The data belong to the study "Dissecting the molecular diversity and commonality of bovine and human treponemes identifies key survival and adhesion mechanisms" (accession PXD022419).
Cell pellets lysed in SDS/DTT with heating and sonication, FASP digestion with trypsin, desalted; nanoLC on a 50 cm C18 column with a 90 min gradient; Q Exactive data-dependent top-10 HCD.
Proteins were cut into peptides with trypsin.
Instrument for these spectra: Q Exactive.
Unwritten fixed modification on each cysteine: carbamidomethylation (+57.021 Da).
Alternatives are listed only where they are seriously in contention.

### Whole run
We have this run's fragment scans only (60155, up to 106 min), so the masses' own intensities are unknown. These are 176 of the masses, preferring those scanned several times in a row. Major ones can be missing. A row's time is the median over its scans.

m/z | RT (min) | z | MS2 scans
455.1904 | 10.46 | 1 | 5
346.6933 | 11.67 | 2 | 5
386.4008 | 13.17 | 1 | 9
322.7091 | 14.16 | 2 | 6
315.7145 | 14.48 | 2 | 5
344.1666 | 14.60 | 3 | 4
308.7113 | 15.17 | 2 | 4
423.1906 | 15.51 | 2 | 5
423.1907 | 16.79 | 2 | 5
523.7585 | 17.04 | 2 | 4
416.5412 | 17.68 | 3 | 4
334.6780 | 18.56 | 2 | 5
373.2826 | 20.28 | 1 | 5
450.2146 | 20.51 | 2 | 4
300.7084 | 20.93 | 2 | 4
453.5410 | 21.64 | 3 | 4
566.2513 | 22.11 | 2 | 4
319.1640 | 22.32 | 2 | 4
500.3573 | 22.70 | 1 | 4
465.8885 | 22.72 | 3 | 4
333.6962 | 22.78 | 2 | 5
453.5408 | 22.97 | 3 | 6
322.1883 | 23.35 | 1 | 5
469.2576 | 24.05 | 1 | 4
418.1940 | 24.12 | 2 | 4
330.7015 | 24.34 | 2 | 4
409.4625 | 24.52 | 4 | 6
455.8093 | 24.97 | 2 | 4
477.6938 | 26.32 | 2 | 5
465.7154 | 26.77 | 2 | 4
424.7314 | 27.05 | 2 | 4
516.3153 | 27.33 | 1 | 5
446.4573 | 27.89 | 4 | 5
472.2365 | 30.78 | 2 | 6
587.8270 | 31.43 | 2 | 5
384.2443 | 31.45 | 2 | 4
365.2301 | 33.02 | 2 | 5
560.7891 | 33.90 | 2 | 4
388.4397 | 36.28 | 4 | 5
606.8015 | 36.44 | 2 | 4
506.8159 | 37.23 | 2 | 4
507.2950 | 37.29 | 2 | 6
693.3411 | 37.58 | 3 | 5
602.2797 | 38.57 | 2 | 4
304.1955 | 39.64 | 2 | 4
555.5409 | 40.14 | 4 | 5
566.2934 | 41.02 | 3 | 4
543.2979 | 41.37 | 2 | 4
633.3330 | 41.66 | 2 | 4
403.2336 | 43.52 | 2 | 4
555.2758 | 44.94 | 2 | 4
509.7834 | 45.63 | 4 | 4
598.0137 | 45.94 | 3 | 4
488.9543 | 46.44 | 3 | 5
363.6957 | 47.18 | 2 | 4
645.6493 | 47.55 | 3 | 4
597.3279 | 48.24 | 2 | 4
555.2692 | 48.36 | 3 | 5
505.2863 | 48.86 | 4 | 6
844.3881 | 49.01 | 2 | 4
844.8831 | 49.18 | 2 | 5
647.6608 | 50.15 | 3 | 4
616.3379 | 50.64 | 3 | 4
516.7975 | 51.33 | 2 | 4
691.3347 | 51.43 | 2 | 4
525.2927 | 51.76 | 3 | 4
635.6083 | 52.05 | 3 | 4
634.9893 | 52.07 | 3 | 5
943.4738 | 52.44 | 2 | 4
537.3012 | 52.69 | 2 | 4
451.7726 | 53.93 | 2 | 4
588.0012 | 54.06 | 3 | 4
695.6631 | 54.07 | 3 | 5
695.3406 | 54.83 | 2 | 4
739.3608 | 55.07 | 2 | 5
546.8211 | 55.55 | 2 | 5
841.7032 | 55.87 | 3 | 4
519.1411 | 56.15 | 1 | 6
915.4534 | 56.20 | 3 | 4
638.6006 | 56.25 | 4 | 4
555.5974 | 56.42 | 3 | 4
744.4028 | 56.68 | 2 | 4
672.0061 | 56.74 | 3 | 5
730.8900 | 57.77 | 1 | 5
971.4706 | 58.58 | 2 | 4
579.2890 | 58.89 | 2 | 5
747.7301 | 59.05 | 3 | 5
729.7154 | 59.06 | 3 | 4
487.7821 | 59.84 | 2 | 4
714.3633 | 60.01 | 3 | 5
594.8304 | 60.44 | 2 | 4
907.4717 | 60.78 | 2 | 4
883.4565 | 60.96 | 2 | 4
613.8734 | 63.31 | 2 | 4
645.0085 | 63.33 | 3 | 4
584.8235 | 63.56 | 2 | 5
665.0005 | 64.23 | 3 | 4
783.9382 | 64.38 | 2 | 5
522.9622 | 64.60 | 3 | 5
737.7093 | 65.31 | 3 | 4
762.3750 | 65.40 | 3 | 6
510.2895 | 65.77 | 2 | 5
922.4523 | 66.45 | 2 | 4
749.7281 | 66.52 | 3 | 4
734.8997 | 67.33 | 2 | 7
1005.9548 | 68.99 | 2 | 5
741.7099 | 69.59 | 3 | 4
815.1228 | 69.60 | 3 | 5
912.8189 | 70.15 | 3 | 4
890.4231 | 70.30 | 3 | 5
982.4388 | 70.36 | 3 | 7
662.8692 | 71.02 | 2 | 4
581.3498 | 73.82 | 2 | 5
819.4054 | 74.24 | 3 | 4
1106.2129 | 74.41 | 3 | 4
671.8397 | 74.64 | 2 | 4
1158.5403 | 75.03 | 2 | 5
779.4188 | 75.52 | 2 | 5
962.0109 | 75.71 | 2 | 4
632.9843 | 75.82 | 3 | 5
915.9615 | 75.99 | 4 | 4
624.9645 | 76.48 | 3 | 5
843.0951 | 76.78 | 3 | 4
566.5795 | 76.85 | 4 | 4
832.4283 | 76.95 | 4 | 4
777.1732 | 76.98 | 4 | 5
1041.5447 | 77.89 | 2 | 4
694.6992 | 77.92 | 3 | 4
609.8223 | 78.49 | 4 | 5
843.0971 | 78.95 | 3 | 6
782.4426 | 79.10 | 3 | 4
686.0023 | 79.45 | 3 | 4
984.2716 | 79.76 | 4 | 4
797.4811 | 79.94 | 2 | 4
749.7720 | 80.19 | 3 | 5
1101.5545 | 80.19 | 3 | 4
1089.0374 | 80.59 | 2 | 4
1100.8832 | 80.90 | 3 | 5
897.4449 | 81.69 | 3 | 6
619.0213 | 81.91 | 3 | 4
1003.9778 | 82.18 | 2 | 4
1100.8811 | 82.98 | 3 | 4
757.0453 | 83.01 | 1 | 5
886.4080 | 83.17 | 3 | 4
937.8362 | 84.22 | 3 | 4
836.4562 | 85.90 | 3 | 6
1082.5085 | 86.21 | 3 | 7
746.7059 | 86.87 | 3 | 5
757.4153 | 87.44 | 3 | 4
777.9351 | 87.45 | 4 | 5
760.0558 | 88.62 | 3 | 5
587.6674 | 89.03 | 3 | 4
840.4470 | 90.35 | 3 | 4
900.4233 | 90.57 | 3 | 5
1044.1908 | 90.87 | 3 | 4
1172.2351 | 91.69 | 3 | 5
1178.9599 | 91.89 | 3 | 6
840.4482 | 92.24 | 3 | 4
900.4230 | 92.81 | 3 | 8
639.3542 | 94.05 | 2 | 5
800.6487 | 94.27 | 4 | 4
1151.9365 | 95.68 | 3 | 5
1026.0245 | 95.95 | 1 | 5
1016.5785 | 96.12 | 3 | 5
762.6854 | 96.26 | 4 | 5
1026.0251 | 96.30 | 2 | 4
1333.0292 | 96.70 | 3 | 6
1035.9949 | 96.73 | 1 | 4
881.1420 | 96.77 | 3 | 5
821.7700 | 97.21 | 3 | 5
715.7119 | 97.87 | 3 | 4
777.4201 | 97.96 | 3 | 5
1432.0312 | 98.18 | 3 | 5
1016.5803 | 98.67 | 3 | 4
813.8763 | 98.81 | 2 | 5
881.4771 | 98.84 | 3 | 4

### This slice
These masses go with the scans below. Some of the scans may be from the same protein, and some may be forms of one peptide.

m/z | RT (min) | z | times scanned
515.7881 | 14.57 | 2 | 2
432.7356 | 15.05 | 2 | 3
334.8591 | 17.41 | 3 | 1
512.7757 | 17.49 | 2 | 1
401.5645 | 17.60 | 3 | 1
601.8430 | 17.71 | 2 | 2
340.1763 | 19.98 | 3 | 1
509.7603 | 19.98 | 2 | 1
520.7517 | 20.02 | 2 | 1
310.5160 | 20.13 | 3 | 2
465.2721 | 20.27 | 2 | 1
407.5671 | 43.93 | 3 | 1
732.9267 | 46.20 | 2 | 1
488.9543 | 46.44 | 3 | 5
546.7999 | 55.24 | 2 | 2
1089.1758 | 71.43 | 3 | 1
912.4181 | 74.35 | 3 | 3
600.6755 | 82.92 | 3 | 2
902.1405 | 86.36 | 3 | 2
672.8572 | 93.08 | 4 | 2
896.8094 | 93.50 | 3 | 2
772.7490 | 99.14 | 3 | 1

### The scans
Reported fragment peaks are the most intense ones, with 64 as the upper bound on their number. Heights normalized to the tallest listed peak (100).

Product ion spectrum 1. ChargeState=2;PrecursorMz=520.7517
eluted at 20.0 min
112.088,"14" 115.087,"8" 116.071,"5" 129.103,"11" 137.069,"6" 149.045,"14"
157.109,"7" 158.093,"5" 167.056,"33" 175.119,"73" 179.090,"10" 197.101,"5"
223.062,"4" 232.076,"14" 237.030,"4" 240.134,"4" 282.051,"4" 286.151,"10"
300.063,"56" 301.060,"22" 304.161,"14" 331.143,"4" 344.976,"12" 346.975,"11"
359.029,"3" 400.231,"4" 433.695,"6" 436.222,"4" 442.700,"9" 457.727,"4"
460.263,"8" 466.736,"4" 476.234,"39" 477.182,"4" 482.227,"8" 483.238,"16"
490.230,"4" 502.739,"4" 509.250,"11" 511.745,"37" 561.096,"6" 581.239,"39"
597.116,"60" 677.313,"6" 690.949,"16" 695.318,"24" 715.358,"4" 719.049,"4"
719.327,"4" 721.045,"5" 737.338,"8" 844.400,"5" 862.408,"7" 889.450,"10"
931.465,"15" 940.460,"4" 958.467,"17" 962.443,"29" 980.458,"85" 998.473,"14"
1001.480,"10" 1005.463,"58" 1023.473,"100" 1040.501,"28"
Fragment matches:
175.119: y1 +R
304.161: y2 +E
460.263: y3 +R
232.076: b2 +AC
331.143: b3 +V
581.239: b5 +LD(+21.98)
737.338: b6 +R
433.695: b7 2+ +E
157.109: y1-H2O
158.093: y1-NH3
286.151: y2-H2O
719.327: b6-H2O
511.745: parent-H2O 2+
112.088: Imm-R-NH3
Best match: ACVLDRER + a sodium ion in place of a proton (+21.982 Da) (site open) (prob. 0.90)

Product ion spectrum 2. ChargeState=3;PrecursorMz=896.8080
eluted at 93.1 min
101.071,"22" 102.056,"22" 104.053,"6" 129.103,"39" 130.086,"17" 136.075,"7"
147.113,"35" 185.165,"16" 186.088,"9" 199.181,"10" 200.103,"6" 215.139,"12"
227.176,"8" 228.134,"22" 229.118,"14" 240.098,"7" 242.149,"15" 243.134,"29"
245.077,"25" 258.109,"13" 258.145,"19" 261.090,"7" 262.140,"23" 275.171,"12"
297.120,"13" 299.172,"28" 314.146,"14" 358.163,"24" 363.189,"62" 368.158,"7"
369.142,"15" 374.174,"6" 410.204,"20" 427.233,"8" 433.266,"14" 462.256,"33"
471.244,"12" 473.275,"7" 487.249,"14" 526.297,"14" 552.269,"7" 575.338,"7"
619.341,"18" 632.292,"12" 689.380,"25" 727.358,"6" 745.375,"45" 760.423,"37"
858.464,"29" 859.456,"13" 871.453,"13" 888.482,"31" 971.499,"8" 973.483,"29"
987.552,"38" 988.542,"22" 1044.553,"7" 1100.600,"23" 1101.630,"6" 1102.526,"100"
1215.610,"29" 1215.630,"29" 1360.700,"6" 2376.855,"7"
Fragment matches:
147.113: y1 +K
262.140: y2 +D
363.189: y3 +T
462.256: y4 +V
575.338: y5 +L
689.380: y6 +N
760.423: y7 +A
888.482: y8 +Q
987.552: y9 +V
1360.700: y12 +EML
632.292: b6
745.375: b7 +I
858.464: b8 +I
973.483: b9 +D
487.249: b9 2+
1102.526: b10 +E
1215.610: b11 +L
129.103: y1-H2O
130.086: y1-NH3
871.453: y8-NH3
727.358: b7-H2O
186.088: int(AN)
199.181: int(II-CO)
200.103: int(QA)
215.139: int(EI-CO)
227.176: int(II)
228.134: int(VQ)
229.118: int(ID)
243.134: int(EI)
245.077: int(DE)
258.145: int(KE)
261.090: int(EM)
299.172: int(VQA)
314.146: int(QAN)
358.163: int(IDE)
374.174: int(LEM)
427.233: int(QANL)
471.244: int(EIID)
101.071: Imm-Q
102.056: Imm-E
104.053: Imm-M
Best match: GTSKEEIIDELLEMLVQANLVTDK (prob. 0.99)

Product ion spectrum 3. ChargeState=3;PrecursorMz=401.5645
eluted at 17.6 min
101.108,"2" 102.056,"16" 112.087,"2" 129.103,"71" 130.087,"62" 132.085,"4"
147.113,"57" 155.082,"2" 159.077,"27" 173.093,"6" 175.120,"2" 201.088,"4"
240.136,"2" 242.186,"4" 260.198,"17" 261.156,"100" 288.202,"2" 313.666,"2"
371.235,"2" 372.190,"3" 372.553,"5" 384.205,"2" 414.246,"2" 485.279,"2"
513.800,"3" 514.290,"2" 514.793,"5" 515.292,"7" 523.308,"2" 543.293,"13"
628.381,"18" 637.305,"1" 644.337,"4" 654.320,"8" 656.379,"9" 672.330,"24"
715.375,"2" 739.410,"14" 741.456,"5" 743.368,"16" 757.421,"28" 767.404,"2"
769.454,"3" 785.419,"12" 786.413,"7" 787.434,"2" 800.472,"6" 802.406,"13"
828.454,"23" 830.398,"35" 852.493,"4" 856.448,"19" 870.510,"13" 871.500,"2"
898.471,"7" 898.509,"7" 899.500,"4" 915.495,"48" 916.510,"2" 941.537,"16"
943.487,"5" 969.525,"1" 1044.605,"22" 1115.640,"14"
Fragment matches:
147.113: y1 +K
260.198: y2 +L
1044.605: y8
1115.640: y9 +A
372.553: y9 3+
159.077: b2 +SA
830.398: b7
943.487: b8 +I
129.103: y1-H2O
130.087: y1-NH3
242.186: y2-H2O
769.454: y6-H2O
513.800: y8-H2O 2+
514.290: y8-NH3 2+
802.406: a7
915.495: a8
414.246: int(EKR)
543.293: int(EKRE)
101.108: Imm-K
102.056: Imm-E
112.087: Imm-R-NH3
Best match: SAEKREEILK (prob. 0.98)

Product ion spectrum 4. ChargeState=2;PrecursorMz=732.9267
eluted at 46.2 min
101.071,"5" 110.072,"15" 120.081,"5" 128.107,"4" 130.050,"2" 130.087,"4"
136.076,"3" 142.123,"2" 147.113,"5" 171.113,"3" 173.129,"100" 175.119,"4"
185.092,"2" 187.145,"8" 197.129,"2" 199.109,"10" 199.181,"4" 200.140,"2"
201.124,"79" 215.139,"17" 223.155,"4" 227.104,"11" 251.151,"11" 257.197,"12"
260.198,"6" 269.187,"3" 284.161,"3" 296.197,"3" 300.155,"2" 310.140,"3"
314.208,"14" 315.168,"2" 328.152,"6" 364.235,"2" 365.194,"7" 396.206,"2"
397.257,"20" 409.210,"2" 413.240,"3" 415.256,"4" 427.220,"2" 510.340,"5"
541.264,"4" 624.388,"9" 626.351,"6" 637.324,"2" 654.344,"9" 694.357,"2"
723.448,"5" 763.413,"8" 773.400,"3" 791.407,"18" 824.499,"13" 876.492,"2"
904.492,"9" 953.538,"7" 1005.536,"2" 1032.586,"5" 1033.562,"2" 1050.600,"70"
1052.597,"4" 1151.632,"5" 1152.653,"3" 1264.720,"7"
Fragment matches:
147.113: y1 +K
260.198: y2 +L
397.257: y3 +H
510.340: y4 +L
624.388: y5 +N
723.448: y6 +V
824.499: y7 +T
953.538: y8 +E
1050.600: y9 +P
1151.632: y10 +T
1264.720: y11 +L
201.124: b2 +TV
314.208: b3 +L
415.256: b4 +T
130.087: y1-NH3
1032.586: y9-H2O
1033.562: y9-NH3
296.197: b3-H2O
173.129: a2
171.113: int(TP-CO)
187.145: int(LT-CO)
197.129: int(LT-H2O)
199.109: int(TP)
215.139: int(LT)
223.155: int(LH-CO)
227.104: int(PE)
251.151: int(LH)
310.140: int(TPE-H2O)
315.168: int(TVN)
328.152: int(TPE)
364.235: int(LHL)
365.194: int(NLH)
427.220: int(PETV)
541.264: int(PETVN)
654.344: int(PETVNL)
110.072: Imm-H
Best match: TVLTPETVNLHLK (prob. 0.99)

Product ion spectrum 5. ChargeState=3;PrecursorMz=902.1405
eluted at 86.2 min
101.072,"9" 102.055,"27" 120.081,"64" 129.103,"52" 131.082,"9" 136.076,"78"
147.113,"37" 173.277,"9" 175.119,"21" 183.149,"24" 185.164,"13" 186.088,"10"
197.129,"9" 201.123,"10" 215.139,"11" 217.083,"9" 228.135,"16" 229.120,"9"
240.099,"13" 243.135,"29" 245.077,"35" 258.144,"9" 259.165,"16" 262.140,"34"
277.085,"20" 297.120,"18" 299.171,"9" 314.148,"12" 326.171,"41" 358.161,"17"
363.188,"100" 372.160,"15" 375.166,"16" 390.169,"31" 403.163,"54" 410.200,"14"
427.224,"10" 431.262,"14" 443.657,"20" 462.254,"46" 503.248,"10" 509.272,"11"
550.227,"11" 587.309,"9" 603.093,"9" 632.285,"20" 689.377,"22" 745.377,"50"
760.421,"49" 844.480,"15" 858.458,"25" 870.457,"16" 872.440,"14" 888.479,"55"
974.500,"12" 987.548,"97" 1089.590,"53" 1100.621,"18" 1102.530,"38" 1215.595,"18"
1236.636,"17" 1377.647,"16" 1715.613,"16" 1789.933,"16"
Relative to scan 2, the neutral mass is about 16.00 Da heavier. Shared peaks include scan 2's y1, y2, y3, y4, y6, y7, y8 and y9.
Fragment matches:
147.113: y1 +K
262.140: y2 +D
363.188: y3 +T
462.254: y4 +V
689.377: y6 +NL
760.421: y7 +A
888.479: y8 +Q
987.548: y9 +V
1100.621: y10 +L
503.248: b5
632.285: b6 +E
745.377: b7 +I
858.458: b8 +I
1102.530: b10 +DE
1215.595: b11 +L
129.103: y1-H2O
870.457: y8-H2O
131.082: a2
186.088: int(AN)
201.123: int(VT)
215.139: int(EI-CO)
217.083: int(TD)
228.135: int(VQ)
229.120: int(ID)
243.135: int(EI)
245.077: int(DE)
258.144: int(KE)
277.085: int(EM(+15.99))
299.171: int(VQA)
314.148: int(QAN)
358.161: int(IDE)
372.160: int(LEM(+15.99)-H2O)
390.169: int(LEM(+15.99))
101.072: Imm-Q
102.055: Imm-E
Best match: GTSKEEIIDELLEM(+15.99)LVQANLVTDK (prob. 0.99)

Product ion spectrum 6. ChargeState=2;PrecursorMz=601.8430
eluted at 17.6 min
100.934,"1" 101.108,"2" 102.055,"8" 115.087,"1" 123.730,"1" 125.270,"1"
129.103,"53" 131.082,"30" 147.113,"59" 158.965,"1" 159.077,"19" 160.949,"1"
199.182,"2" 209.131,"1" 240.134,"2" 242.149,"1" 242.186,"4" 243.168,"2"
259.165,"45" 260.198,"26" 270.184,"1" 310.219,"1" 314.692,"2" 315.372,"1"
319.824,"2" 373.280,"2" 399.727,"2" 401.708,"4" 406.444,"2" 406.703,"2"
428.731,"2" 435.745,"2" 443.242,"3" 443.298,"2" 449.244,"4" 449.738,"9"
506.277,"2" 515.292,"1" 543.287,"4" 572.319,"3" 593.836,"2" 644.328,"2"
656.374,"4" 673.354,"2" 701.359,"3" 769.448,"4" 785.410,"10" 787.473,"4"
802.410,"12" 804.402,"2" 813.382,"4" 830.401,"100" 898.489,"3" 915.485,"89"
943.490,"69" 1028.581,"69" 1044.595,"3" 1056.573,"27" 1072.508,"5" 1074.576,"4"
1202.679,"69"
The same neutral mass as scan 3, in a different charge state and at about the same time. The peaks in common include scan 3's b2, b7, b8, y1 and y2.
Fragment matches:
147.113: y1 +K
260.198: y2 +L
373.280: y3 +I
787.473: y6 +REE
159.077: b2 +SA
572.319: b5 +EKR
701.359: b6 +E
830.401: b7 +E
943.490: b8 +I
1056.573: b9 +L
129.103: y1-H2O
242.186: y2-H2O
243.168: y2-NH3
813.382: b7-NH3
406.703: b7-H2O 2+
131.082: a2
802.410: a7
1028.581: a9
1202.679: parent
543.287: int(EKRE)
101.108: Imm-K
102.055: Imm-E
Best match: SAEKREEILK (prob. 0.99)

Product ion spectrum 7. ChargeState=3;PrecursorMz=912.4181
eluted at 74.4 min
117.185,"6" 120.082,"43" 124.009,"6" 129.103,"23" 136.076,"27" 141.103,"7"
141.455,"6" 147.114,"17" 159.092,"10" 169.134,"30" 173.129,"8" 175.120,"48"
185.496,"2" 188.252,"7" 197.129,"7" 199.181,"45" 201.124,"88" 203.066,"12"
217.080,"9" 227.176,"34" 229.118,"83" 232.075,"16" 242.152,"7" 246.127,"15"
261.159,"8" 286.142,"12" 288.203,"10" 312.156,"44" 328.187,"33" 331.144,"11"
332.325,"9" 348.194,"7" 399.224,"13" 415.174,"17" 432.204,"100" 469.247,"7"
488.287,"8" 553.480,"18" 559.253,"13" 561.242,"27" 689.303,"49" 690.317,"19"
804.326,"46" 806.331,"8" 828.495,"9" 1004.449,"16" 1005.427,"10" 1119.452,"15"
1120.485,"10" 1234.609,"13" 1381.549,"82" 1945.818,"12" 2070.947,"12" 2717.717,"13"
Fragment matches:
175.120: y1 +R
432.204: y3 +PC
561.242: y4 +E
689.303: y5 +Q
804.326: y6 +D
1004.449: y8 +SL
1119.452: y9 +D
1381.549: y11 +DF
229.118: b2 +DL
328.187: b3 +V
399.224: b4 +A
559.253: b5 +C
415.174: y3-NH3
201.124: a2
169.134: int(PV-CO)
197.129: int(PV)
203.066: int(SD)
232.075: int(AC)
312.156: int(PVD)
331.144: int(VAC)
120.082: Imm-F
Best match: DLVACIGISDNPVDFDSLDQEPCR (prob. 0.99)

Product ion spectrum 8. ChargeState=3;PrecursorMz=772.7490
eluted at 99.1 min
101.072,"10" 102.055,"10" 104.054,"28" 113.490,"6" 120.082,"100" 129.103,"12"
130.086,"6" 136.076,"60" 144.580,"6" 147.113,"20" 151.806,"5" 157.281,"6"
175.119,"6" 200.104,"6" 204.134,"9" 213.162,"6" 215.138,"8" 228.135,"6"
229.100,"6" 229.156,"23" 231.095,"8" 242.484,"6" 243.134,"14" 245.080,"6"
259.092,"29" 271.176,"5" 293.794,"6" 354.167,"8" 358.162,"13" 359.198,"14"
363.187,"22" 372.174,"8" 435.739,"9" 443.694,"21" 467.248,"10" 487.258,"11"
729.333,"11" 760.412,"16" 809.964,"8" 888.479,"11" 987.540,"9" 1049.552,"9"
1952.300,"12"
Fragment matches:
147.113: y1 +K
363.187: y3 +TD
760.412: y7
888.479: y8 +Q
987.540: y9 +V
259.092: b2 +EE
372.174: b3 +I
729.333: b6 +IDE
129.103: y1-H2O
130.086: y1-NH3
435.739: y8-H2O 2+
354.167: b3-H2O
467.248: b4-H2O
102.055: a1
231.095: a2
358.162: int(IDE)
487.258: int(LLEM)
101.072: Imm-Q
104.054: Imm-M
Best match: EEIIDELLEMLVQANLVTDK picked at isotope +1 (prob. 0.90)

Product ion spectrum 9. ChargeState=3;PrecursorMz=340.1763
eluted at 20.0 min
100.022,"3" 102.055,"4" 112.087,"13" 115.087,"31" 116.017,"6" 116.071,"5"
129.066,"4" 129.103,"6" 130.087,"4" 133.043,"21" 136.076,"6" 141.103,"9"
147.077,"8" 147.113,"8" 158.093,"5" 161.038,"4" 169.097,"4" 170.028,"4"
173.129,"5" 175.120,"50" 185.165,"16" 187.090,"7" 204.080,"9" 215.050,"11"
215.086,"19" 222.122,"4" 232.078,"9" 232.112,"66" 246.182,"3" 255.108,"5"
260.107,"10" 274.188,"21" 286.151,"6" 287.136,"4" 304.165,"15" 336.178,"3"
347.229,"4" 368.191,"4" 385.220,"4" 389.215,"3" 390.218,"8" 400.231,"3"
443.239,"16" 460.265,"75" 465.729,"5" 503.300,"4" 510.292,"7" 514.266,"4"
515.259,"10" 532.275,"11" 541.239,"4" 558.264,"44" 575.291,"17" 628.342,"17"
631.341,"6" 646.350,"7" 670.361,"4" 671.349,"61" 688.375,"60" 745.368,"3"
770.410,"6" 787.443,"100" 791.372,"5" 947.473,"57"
Against scan 1, the neutral mass is about 21.98 Da lighter. The peaks in common include scan 1's b2, y1, y2 and y3.
Fragment matches:
175.120: y1 +R
304.165: y2 +E
460.265: y3 +R
575.291: y4 +D
688.375: y5 +L
787.443: y6 +V
947.473: y7 +C
232.078: b2 +AC
158.093: y1-NH3
286.151: y2-H2O
287.136: y2-NH3
443.239: y3-NH3
222.122: y3-NH3 2+
558.264: y4-NH3
670.361: y5-H2O
671.349: y5-NH3
336.178: y5-NH3 2+
770.410: y6-NH3
385.220: y6-H2O 2+
465.729: y7-NH3 2+
541.239: b5-H2O
204.080: a2
232.112: int(CV-CO)
260.107: int(CV)
514.266: int(LDRE)
102.055: Imm-E
112.087: Imm-R-NH3
133.043: Imm-C(cam)
Best match: ACVLDRER (prob. 0.99)

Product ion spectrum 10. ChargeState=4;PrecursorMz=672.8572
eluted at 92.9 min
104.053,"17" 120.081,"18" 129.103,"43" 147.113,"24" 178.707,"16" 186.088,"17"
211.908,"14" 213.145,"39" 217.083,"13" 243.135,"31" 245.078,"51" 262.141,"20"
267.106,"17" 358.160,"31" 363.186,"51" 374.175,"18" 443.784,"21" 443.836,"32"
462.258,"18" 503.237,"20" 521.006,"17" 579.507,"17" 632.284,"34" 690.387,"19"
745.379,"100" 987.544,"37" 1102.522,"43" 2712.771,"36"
Same neutral mass as scan 2, in a different charge state and at about the same time. Shared peaks include scan 2's b6, b7, b10, y1, y2, y3, y4 and y9.
Fragment matches:
147.113: y1 +K
262.141: y2 +D
363.186: y3 +T
462.258: y4 +V
987.544: y9
503.237: b5
632.284: b6 +E
745.379: b7 +I
1102.522: b10 +IDE
129.103: y1-H2O
186.088: int(AN)
217.083: int(TD)
243.135: int(EI)
245.078: int(DE)
358.160: int(IDE)
374.175: int(LEM)
104.053: Imm-M
Best match: GTSKEEIIDELLEMLVQANLVTDK (prob. 0.90)

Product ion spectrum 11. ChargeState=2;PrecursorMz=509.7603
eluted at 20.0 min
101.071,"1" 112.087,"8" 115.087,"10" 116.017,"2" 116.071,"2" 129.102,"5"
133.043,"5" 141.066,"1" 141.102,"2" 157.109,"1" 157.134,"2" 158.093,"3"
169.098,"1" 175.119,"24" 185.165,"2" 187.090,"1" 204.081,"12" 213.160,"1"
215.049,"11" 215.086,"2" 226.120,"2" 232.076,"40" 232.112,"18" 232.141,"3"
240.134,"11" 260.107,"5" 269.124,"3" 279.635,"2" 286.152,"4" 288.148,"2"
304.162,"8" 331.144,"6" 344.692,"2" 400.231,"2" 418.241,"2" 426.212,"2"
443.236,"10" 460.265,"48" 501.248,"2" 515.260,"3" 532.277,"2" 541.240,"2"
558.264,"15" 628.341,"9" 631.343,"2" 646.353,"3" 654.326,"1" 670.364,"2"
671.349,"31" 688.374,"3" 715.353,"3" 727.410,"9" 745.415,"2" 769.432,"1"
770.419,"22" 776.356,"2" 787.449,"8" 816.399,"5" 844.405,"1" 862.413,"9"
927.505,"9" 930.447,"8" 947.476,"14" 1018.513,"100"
Same neutral mass as scan 9, at another charge and at about the same time. Recurring here: scan 9's b2, y1, y2, y3, y5, y6 and y7.
Fragment matches:
175.119: y1 +R
304.162: y2 +E
460.265: y3 +R
288.148: y4 2+ +D
688.374: y5 +L
344.692: y5 2+
787.449: y6 +V
947.476: y7 +C
232.076: b2 +AC
331.144: b3 +V
715.353: b6 +LDR
844.405: b7 +E
157.109: y1-H2O
158.093: y1-NH3
286.152: y2-H2O
443.236: y3-NH3
558.264: y4-NH3
279.635: y4-NH3 2+
670.364: y5-H2O
671.349: y5-NH3
769.432: y6-H2O
770.419: y6-NH3
930.447: y7-NH3
426.212: b4-H2O
541.240: b5-H2O
204.081: a2
501.248: parent-NH3 2+
1018.513: parent
185.165: int(VL-CO)
213.160: int(VL)
232.112: int(CV-CO)
260.107: int(CV)
112.087: Imm-R-NH3
133.043: Imm-C(cam)
Best match: ACVLDRER (prob. 0.99)

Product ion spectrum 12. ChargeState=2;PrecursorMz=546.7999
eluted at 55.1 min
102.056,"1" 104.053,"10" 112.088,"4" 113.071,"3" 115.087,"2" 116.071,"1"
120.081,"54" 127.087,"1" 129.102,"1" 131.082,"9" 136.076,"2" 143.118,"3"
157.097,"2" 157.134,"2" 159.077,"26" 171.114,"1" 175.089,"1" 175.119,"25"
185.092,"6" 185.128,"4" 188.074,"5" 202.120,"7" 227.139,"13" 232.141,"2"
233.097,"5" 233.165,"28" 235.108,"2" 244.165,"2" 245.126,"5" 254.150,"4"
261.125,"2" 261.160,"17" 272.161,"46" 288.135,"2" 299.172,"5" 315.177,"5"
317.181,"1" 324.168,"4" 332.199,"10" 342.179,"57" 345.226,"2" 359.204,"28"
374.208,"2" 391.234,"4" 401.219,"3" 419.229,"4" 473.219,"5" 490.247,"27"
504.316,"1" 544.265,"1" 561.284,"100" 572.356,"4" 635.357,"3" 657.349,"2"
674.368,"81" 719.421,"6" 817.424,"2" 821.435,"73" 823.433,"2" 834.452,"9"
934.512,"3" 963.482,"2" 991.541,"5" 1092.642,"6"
Fragment matches:
175.119: y1 +R
359.204: y3 +PS
490.247: y4 +M
561.284: y5 +A
674.368: y6 +I
821.435: y7 +F
934.512: y8 +L
991.541: y9 +G
159.077: b2 +TG
272.161: b3 +L
419.229: b4 +F
245.126: y2-NH3
342.179: y3-NH3
473.219: y4-NH3
254.150: b3-H2O
401.219: b4-H2O
131.082: a2
244.165: a3
391.234: a4
143.118: int(GL-CO)
157.097: int(PS-CO)
157.134: int(IA-CO)
171.114: int(GL)
185.092: int(PS)
185.128: int(IA)
233.165: int(LF-CO)
261.160: int(LF)
332.199: int(FIA)
104.053: Imm-M
112.088: Imm-R-NH3
120.081: Imm-F
Best match: TGLFIAMPSR (prob. 0.99)

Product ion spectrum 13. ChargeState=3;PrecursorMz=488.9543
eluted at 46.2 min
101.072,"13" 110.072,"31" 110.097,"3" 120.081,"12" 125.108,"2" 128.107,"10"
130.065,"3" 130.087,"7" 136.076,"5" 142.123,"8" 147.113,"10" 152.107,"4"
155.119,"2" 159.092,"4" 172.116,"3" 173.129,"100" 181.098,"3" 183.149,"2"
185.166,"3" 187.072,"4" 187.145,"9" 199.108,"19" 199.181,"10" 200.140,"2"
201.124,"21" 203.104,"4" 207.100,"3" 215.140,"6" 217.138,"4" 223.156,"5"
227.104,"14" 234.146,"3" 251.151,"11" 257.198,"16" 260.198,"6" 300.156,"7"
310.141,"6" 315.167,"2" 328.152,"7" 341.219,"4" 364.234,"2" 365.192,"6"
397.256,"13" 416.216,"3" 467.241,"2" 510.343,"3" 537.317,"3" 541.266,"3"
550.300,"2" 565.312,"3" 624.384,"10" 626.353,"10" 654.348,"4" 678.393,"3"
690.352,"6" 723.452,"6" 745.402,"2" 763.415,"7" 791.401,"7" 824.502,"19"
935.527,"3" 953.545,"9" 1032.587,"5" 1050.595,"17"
Same neutral mass as scan 4, in a different charge state and at about the same time. Recurring here: that scan's y2, y3, y4, y5, y6, y7, y8 and y9.
Fragment matches:
147.113: y1 +K
260.198: y2 +L
397.256: y3 +H
510.343: y4 +L
624.384: y5 +N
723.452: y6 +V
824.502: y7 +T
953.545: y8 +E
1050.595: y9 +P
201.124: b2 +TV
130.087: y1-NH3
935.527: y8-H2O
1032.587: y9-H2O
173.129: a2
181.098: int(TP-H2O)
187.145: int(LT-CO)
199.108: int(TP)
215.140: int(LT)
223.156: int(LH-CO)
227.104: int(PE)
251.151: int(LH)
310.141: int(TPE-H2O)
315.167: int(TVN)
328.152: int(TPE)
364.234: int(LHL)
365.192: int(NLH)
541.266: int(PETVN)
654.348: int(PETVNL)
110.072: Imm-H
Best match: TVLTPETVNLHLK (prob. 0.99)

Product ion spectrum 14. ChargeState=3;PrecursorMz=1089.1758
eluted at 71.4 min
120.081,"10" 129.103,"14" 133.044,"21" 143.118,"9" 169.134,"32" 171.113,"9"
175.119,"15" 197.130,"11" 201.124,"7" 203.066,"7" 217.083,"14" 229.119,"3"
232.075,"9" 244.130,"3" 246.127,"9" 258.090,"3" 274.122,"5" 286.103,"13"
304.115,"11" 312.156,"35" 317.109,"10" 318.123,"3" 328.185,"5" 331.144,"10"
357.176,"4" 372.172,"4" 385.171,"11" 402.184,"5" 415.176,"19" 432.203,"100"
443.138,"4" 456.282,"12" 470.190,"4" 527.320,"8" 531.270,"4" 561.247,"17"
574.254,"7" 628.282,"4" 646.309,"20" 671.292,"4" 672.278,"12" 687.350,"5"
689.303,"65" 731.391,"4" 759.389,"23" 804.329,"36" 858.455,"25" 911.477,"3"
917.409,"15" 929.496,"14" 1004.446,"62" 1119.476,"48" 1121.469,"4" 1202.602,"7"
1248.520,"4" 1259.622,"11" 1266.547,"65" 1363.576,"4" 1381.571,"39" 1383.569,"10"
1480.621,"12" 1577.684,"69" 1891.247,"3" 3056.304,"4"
Against scan 7, the neutral mass is about 530.27 Da heavier. The peaks in common include that scan's y1, y3, y4, y5, y6, y8, y9 and y11. Moved by the same mass: scan 7's b2 to 759.389 (b7 here), b3 to 858.455 (b8 here), b4 to 929.496 (b9 here).
Fragment matches:
175.119: y1 +R
432.203: y3 +PC
561.247: y4 +E
689.303: y5 +Q
804.329: y6 +D
917.409: y7 +L
1004.446: y8 +S
1119.476: y9 +D
1266.547: y10 +F
1381.571: y11 +D
1480.621: y12 +V
1577.684: y13 +P
217.083: b2 +TD
304.115: b3 +S
531.270: b5 +VK
646.309: b6 +D
759.389: b7 +L
858.455: b8 +V
929.496: b9 +A
1202.602: b11 +CI
1259.622: b12 +G
318.123: y2-NH3
415.176: y3-NH3
671.292: y5-H2O
672.278: y5-NH3
1248.520: y10-H2O
1363.576: y11-H2O
286.103: b3-H2O
385.171: b4-H2O
911.477: b9-H2O
731.391: a7
143.118: int(VA-CO)
169.134: int(PV-CO)
171.113: int(VA)
197.130: int(PV)
201.124: int(IS)
203.066: int(DS)
229.119: int(DL)
232.075: int(AC)
244.130: int(KD)
246.127: int(CI-CO)
258.090: int(PC)
274.122: int(CI)
312.156: int(PVD)
317.109: int(SDN)
328.185: int(DLV)
331.144: int(VAC)
357.176: int(LDQ)
402.184: int(ACIG)
456.282: int(VKDL)
470.190: int(DQEP)
574.254: int(PVDFD)
120.081: Imm-F
133.044: Imm-C(cam)
Best match: TDSVKDLVACIGISDNPVDFDSLDQEPCR (prob. 0.99)

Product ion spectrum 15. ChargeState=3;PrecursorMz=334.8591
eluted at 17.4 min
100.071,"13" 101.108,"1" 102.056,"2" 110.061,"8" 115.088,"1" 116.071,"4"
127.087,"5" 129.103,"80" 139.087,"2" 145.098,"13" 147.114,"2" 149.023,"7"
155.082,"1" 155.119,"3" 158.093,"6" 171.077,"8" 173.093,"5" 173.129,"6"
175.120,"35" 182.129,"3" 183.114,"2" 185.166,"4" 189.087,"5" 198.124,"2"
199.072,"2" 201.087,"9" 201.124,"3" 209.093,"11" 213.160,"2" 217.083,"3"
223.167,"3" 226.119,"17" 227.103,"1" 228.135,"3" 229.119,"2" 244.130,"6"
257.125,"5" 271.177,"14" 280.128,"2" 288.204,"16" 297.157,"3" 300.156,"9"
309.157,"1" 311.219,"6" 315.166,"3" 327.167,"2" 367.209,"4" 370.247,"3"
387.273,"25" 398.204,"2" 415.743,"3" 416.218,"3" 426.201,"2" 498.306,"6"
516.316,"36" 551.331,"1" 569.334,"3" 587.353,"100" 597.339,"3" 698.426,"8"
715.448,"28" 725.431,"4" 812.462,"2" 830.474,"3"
Fragment matches:
175.120: y1 +R
288.204: y2 +I
387.273: y3 +V
516.316: y4 +E
587.353: y5 +A
715.448: y6 +K
830.474: y7 +D
415.743: y7 2+
173.093: b2 +AT
416.218: b4 +DK
244.130: b5 2+ +A
158.093: y1-NH3
271.177: y2-NH3
370.247: y3-NH3
498.306: y4-H2O
698.426: y6-NH3
812.462: y7-H2O
155.082: b2-H2O
398.204: b4-H2O
145.098: a2
185.166: int(VI-CO)
189.087: int(TD-CO)
199.072: int(TD-H2O)
201.087: int(AE)
201.124: int(EV-CO)
213.160: int(VI)
217.083: int(TD)
229.119: int(EV)
300.156: int(AEV)
315.166: int(DKA)
101.108: Imm-K
102.056: Imm-E
Best match: ATDKAEVIR (prob. 0.99)

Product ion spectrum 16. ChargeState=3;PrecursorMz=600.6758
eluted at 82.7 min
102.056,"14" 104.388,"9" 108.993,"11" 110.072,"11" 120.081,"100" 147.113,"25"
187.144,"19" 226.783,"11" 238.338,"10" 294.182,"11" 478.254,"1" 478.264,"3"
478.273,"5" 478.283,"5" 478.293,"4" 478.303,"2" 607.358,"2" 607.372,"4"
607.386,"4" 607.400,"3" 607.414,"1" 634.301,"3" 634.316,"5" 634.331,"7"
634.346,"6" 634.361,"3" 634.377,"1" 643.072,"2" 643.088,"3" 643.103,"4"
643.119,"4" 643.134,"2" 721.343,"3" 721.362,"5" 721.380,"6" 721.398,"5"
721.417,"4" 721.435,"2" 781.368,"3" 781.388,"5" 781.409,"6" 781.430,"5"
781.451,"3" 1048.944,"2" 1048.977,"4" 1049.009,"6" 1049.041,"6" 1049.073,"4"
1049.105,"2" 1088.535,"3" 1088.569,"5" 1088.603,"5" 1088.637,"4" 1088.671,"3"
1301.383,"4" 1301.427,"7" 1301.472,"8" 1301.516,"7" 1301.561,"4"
Fragment matches:
147.113: y1 +K
294.182: y2 +F
607.386: y5 +SLL
634.331: b6
781.409: b7 +F
102.056: Imm-E
110.072: Imm-H
120.081: Imm-F
Best match: TGPHLQFLAEVSLLFK (prob. 0.90)

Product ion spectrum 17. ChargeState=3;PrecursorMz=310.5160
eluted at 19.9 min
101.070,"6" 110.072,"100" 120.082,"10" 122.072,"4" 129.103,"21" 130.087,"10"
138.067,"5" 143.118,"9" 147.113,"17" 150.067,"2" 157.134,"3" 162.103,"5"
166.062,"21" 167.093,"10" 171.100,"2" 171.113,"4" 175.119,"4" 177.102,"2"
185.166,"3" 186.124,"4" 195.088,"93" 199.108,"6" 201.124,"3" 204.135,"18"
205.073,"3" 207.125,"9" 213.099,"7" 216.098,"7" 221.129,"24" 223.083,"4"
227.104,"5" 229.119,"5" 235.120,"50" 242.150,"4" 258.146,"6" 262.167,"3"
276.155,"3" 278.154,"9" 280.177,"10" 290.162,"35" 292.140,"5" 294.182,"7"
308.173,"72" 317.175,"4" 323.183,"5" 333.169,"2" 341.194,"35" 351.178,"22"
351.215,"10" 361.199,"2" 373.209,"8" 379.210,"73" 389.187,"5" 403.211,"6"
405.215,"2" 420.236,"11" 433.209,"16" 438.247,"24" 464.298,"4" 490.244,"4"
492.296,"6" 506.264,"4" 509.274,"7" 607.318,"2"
Fragment matches:
147.113: y1 +K
204.135: y2 +G
341.194: y3 +H
171.100: y3 2+
438.247: y4 +P
195.088: b2 +HG
308.173: b3 +I
379.210: b4 +A
492.296: b5 +I
129.103: y1-H2O
130.087: y1-NH3
186.124: y2-H2O
323.183: y3-H2O
420.236: y4-H2O
290.162: b3-H2O
361.199: b4-H2O
167.093: a2
280.177: a3
351.215: a4
464.298: a5
143.118: int(GI-CO)
171.113: int(GI)
207.125: int(PH-CO)
235.120: int(PH)
242.150: int(GIA)
292.140: int(PHG)
110.072: Imm-H
Best match: HGIAIPHGK (prob. 0.99)

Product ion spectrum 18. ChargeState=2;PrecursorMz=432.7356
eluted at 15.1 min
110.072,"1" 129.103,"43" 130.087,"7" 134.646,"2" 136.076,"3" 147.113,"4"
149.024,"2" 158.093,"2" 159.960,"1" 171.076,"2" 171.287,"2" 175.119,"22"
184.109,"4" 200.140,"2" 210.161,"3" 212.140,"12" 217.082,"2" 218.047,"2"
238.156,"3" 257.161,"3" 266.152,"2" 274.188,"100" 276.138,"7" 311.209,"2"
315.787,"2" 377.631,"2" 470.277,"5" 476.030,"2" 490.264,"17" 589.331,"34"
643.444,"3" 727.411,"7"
Fragment matches:
175.119: y1 +R
274.188: y2 +V
490.264: y4 +TD
589.331: y5 +V
276.138: b2 +M(+15.99)K
158.093: y1-NH3
257.161: y2-NH3
212.140: b2-CH4SO
311.209: b3-CH4SO
217.082: int(TD)
Best match: M(+15.99)KVTDVR (prob. 0.95)

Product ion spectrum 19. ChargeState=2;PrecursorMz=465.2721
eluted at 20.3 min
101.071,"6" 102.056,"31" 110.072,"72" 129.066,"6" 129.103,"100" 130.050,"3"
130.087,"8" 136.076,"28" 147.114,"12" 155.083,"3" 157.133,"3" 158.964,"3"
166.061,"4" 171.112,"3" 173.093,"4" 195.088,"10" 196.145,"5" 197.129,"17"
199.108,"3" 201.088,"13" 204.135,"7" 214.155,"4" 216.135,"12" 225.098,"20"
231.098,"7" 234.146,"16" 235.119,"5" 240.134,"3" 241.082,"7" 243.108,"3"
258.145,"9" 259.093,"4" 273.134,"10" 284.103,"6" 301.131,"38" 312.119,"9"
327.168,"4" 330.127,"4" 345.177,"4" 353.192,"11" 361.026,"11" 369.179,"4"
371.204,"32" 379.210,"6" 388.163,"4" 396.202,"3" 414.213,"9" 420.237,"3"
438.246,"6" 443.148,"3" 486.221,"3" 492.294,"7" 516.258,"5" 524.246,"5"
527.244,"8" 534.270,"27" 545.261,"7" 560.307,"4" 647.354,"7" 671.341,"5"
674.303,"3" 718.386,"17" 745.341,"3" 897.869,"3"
Same neutral mass as scan 17, in a different charge state and at about the same time. The peaks in common include that scan's b2, b4, b5, y1, y2 and y4.
Fragment matches:
147.114: y1 +K
204.135: y2 +G
438.246: y4 +PH
195.088: b2 +HG
379.210: b4 +IA
492.294: b5 +I
129.103: y1-H2O
130.087: y1-NH3
420.237: y4-H2O
110.072: Imm-H
Best match: HGIAIPHGK (prob. 0.99)

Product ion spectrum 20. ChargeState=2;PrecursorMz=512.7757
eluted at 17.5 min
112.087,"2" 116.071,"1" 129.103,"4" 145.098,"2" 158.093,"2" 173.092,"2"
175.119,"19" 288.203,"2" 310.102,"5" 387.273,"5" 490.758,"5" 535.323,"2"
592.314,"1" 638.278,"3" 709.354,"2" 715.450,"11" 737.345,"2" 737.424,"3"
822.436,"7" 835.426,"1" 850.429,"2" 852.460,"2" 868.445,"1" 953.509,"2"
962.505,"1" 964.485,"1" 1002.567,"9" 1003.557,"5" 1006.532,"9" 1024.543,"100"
Against scan 15, this peptide measures about 21.98 Da heavier. Recurring here: scan 15's b2, y1, y2, y3 and y6. Moved by the same mass: scan 15's y7 to 852.460.
Fragment matches:
175.119: y1 +R
288.203: y2 +I
387.273: y3 +V
715.450: y6 +KAE
852.460: y7 +D(+21.98)
953.509: y8 +T
173.092: b2 +AT
310.102: b3 +D(+21.98)
638.278: b6 +KAE
737.345: b7 +V
850.429: b8 +I
158.093: y1-NH3
835.426: y7-NH3
145.098: a2
709.354: a7
822.436: a8
1024.543: parent
112.087: Imm-R-NH3
Best match: ATDKAEVIR plus a sodium ion in place of a proton (+21.982 Da), site not determined (prob. 0.90)

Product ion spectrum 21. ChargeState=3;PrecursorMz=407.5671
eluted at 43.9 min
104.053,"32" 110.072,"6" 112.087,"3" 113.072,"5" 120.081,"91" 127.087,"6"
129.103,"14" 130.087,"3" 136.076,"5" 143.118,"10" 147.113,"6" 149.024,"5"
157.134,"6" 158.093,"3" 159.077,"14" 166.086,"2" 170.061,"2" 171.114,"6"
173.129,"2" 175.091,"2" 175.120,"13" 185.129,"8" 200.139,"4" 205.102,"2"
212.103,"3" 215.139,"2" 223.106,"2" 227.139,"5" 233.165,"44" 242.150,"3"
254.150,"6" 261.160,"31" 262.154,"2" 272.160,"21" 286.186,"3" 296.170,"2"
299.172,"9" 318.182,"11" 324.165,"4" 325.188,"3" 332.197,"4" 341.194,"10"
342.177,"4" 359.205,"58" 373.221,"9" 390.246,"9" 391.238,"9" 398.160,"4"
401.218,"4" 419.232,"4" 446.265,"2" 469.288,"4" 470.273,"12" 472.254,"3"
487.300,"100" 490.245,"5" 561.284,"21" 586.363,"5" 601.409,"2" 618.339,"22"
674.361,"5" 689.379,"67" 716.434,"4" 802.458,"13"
Relative to scan 12, the neutral mass is about 128.09 Da heavier. The peaks in common include scan 12's b2, b3 and b4. Shifted by that mass: scan 12's y3 to 487.300 (y4 here), y4 to 618.339 (y5 here), y5 to 689.379 (y6 here), y6 to 802.458 (y7 here).
Fragment matches:
147.113: y1 +K
390.246: y3 +SR
487.300: y4 +P
618.339: y5 +M
689.379: y6 +A
802.458: y7 +I
159.077: b2 +TG
272.160: b3 +L
419.232: b4 +F
129.103: y1-H2O
130.087: y1-NH3
286.186: y2-NH3
373.221: y3-NH3
469.288: y4-H2O
470.273: y4-NH3
254.150: b3-H2O
401.218: b4-H2O
143.118: int(GL-CO)
157.134: int(IA-CO)
171.114: int(GL)
185.129: int(IA)
233.165: int(LF-CO)
261.160: int(LF)
318.182: int(GLF)
332.197: int(FIA)
341.194: int(PSR)
104.053: Imm-M
112.087: Imm-R-NH3
120.081: Imm-F
Best match: TGLFIAMPSRK (prob. 0.99)

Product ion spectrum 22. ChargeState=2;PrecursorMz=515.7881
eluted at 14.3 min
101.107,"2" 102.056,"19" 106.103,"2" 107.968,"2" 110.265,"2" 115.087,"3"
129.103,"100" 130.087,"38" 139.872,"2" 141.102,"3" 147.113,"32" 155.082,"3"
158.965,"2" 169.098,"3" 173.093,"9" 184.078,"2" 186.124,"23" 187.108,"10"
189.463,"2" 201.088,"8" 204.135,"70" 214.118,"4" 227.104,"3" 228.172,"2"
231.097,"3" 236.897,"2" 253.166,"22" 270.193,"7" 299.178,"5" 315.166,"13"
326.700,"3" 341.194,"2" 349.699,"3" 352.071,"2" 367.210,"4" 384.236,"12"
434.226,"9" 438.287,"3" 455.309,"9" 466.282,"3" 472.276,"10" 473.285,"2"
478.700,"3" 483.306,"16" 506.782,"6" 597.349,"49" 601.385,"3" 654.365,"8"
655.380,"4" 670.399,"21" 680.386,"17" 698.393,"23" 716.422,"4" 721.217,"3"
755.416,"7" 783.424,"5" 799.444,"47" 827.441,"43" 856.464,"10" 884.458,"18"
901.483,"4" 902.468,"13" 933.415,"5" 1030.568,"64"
Fragment matches:
147.113: y1 +K
204.135: y2 +G
434.226: y4 +TE
270.193: b2 +IR
384.236: b3 +N
483.306: b4 +V
597.349: b5 +N
299.178: b5 2+
698.393: b6 +T
349.699: b6 2+
827.441: b7 +E
884.458: b8 +G
129.103: y1-H2O
130.087: y1-NH3
186.124: y2-H2O
187.108: y2-NH3
315.166: y3-H2O
253.166: b2-NH3
367.210: b3-NH3
466.282: b4-NH3
680.386: b6-H2O
455.309: a4
670.399: a6
799.444: a7
856.464: a8
506.782: parent-H2O 2+
1030.568: parent
214.118: int(NV)
231.097: int(TE)
101.107: Imm-K
102.056: Imm-E
Best match: IRNVNTEGK (prob. 0.99)

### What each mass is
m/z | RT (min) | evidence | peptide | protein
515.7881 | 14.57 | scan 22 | IRNVNTEGK | spoVG
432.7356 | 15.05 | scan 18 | M(+15.99)KVTDVR | spoVG
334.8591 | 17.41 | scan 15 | ATDKAEVIR | PTS sugar transporter subunit IIA (A0A0B7GQQ6)
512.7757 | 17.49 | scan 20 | ATDKAEVIR, carrying a sodium ion in place of a proton (+21.982 Da) at an undetermined site | PTS sugar transporter subunit IIA (A0A0B7GQQ6)
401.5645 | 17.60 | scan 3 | SAEKREEILK | PTS sugar transporter subunit IIA (A0A0B7GQQ6)
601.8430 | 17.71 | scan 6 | SAEKREEILK | PTS sugar transporter subunit IIA (A0A0B7GQQ6)
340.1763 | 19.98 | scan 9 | ACVLDRER | PTS sugar transporter subunit IIA (A0A0B7GQQ6)
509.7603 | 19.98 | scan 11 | ACVLDRER | PTS sugar transporter subunit IIA (A0A0B7GQQ6)
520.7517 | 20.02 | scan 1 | ACVLDRER and a sodium ion in place of a proton (+21.982 Da), position not fixed by the fragments | PTS sugar transporter subunit IIA (A0A0B7GQQ6)
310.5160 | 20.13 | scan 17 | HGIAIPHGK | PTS sugar transporter subunit IIA (A0A0B7GQQ6)
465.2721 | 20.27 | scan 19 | HGIAIPHGK | PTS sugar transporter subunit IIA (A0A0B7GQQ6)
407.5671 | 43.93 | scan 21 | TGLFIAMPSRK | spoVG
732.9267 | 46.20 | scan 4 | TVLTPETVNLHLK | PTS sugar transporter subunit IIA (A0A0B7GQQ6)
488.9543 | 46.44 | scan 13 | TVLTPETVNLHLK | PTS sugar transporter subunit IIA (A0A0B7GQQ6)
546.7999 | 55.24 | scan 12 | TGLFIAMPSR | spoVG
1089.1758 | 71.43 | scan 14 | TDSVKDLVACIGISDNPVDFDSLDQEPCR | PTS sugar transporter subunit IIA (A0A0B7GQQ6)
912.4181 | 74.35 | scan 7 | DLVACIGISDNPVDFDSLDQEPCR | PTS sugar transporter subunit IIA (A0A0B7GQQ6)
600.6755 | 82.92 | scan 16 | TGPHLQFLAEVSLLFK | PTS sugar transporter subunit IIA (A0A0B7GQQ6)
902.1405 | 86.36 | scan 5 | GTSKEEIIDELLEM(+15.99)LVQANLVTDK | PTS sugar transporter subunit IIA (A0A0B7GQQ6)
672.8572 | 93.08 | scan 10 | GTSKEEIIDELLEMLVQANLVTDK | PTS sugar transporter subunit IIA (A0A0B7GQQ6)
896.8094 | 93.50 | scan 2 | GTSKEEIIDELLEMLVQANLVTDK | PTS sugar transporter subunit IIA (A0A0B7GQQ6)
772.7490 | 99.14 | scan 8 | EEIIDELLEMLVQANLVTDK picked at isotope +1 | PTS sugar transporter subunit IIA (A0A0B7GQQ6)

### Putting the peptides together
- Scans 1, 2, 3, 4, 5, 6, 7, 8, 9, 10, 11, 13, 14, 15, 16, 17, 19 and 20: 10 peptides of PTS sugar transporter subunit IIA (FUT82_06375, A0A0B7GQQ6, Treponema phagedenis). These scans cover residues 5-41, 46-53, 61-98 and 110-144 of its 148 residues.
- Scans 12, 18, 21 and 22: 4 peptides of Putative septation protein SpoVG (spoVG, A0A0B7GSD7, Treponema phagedenis). These scans cover residues 1-16 and 41-51 of its 91 residues.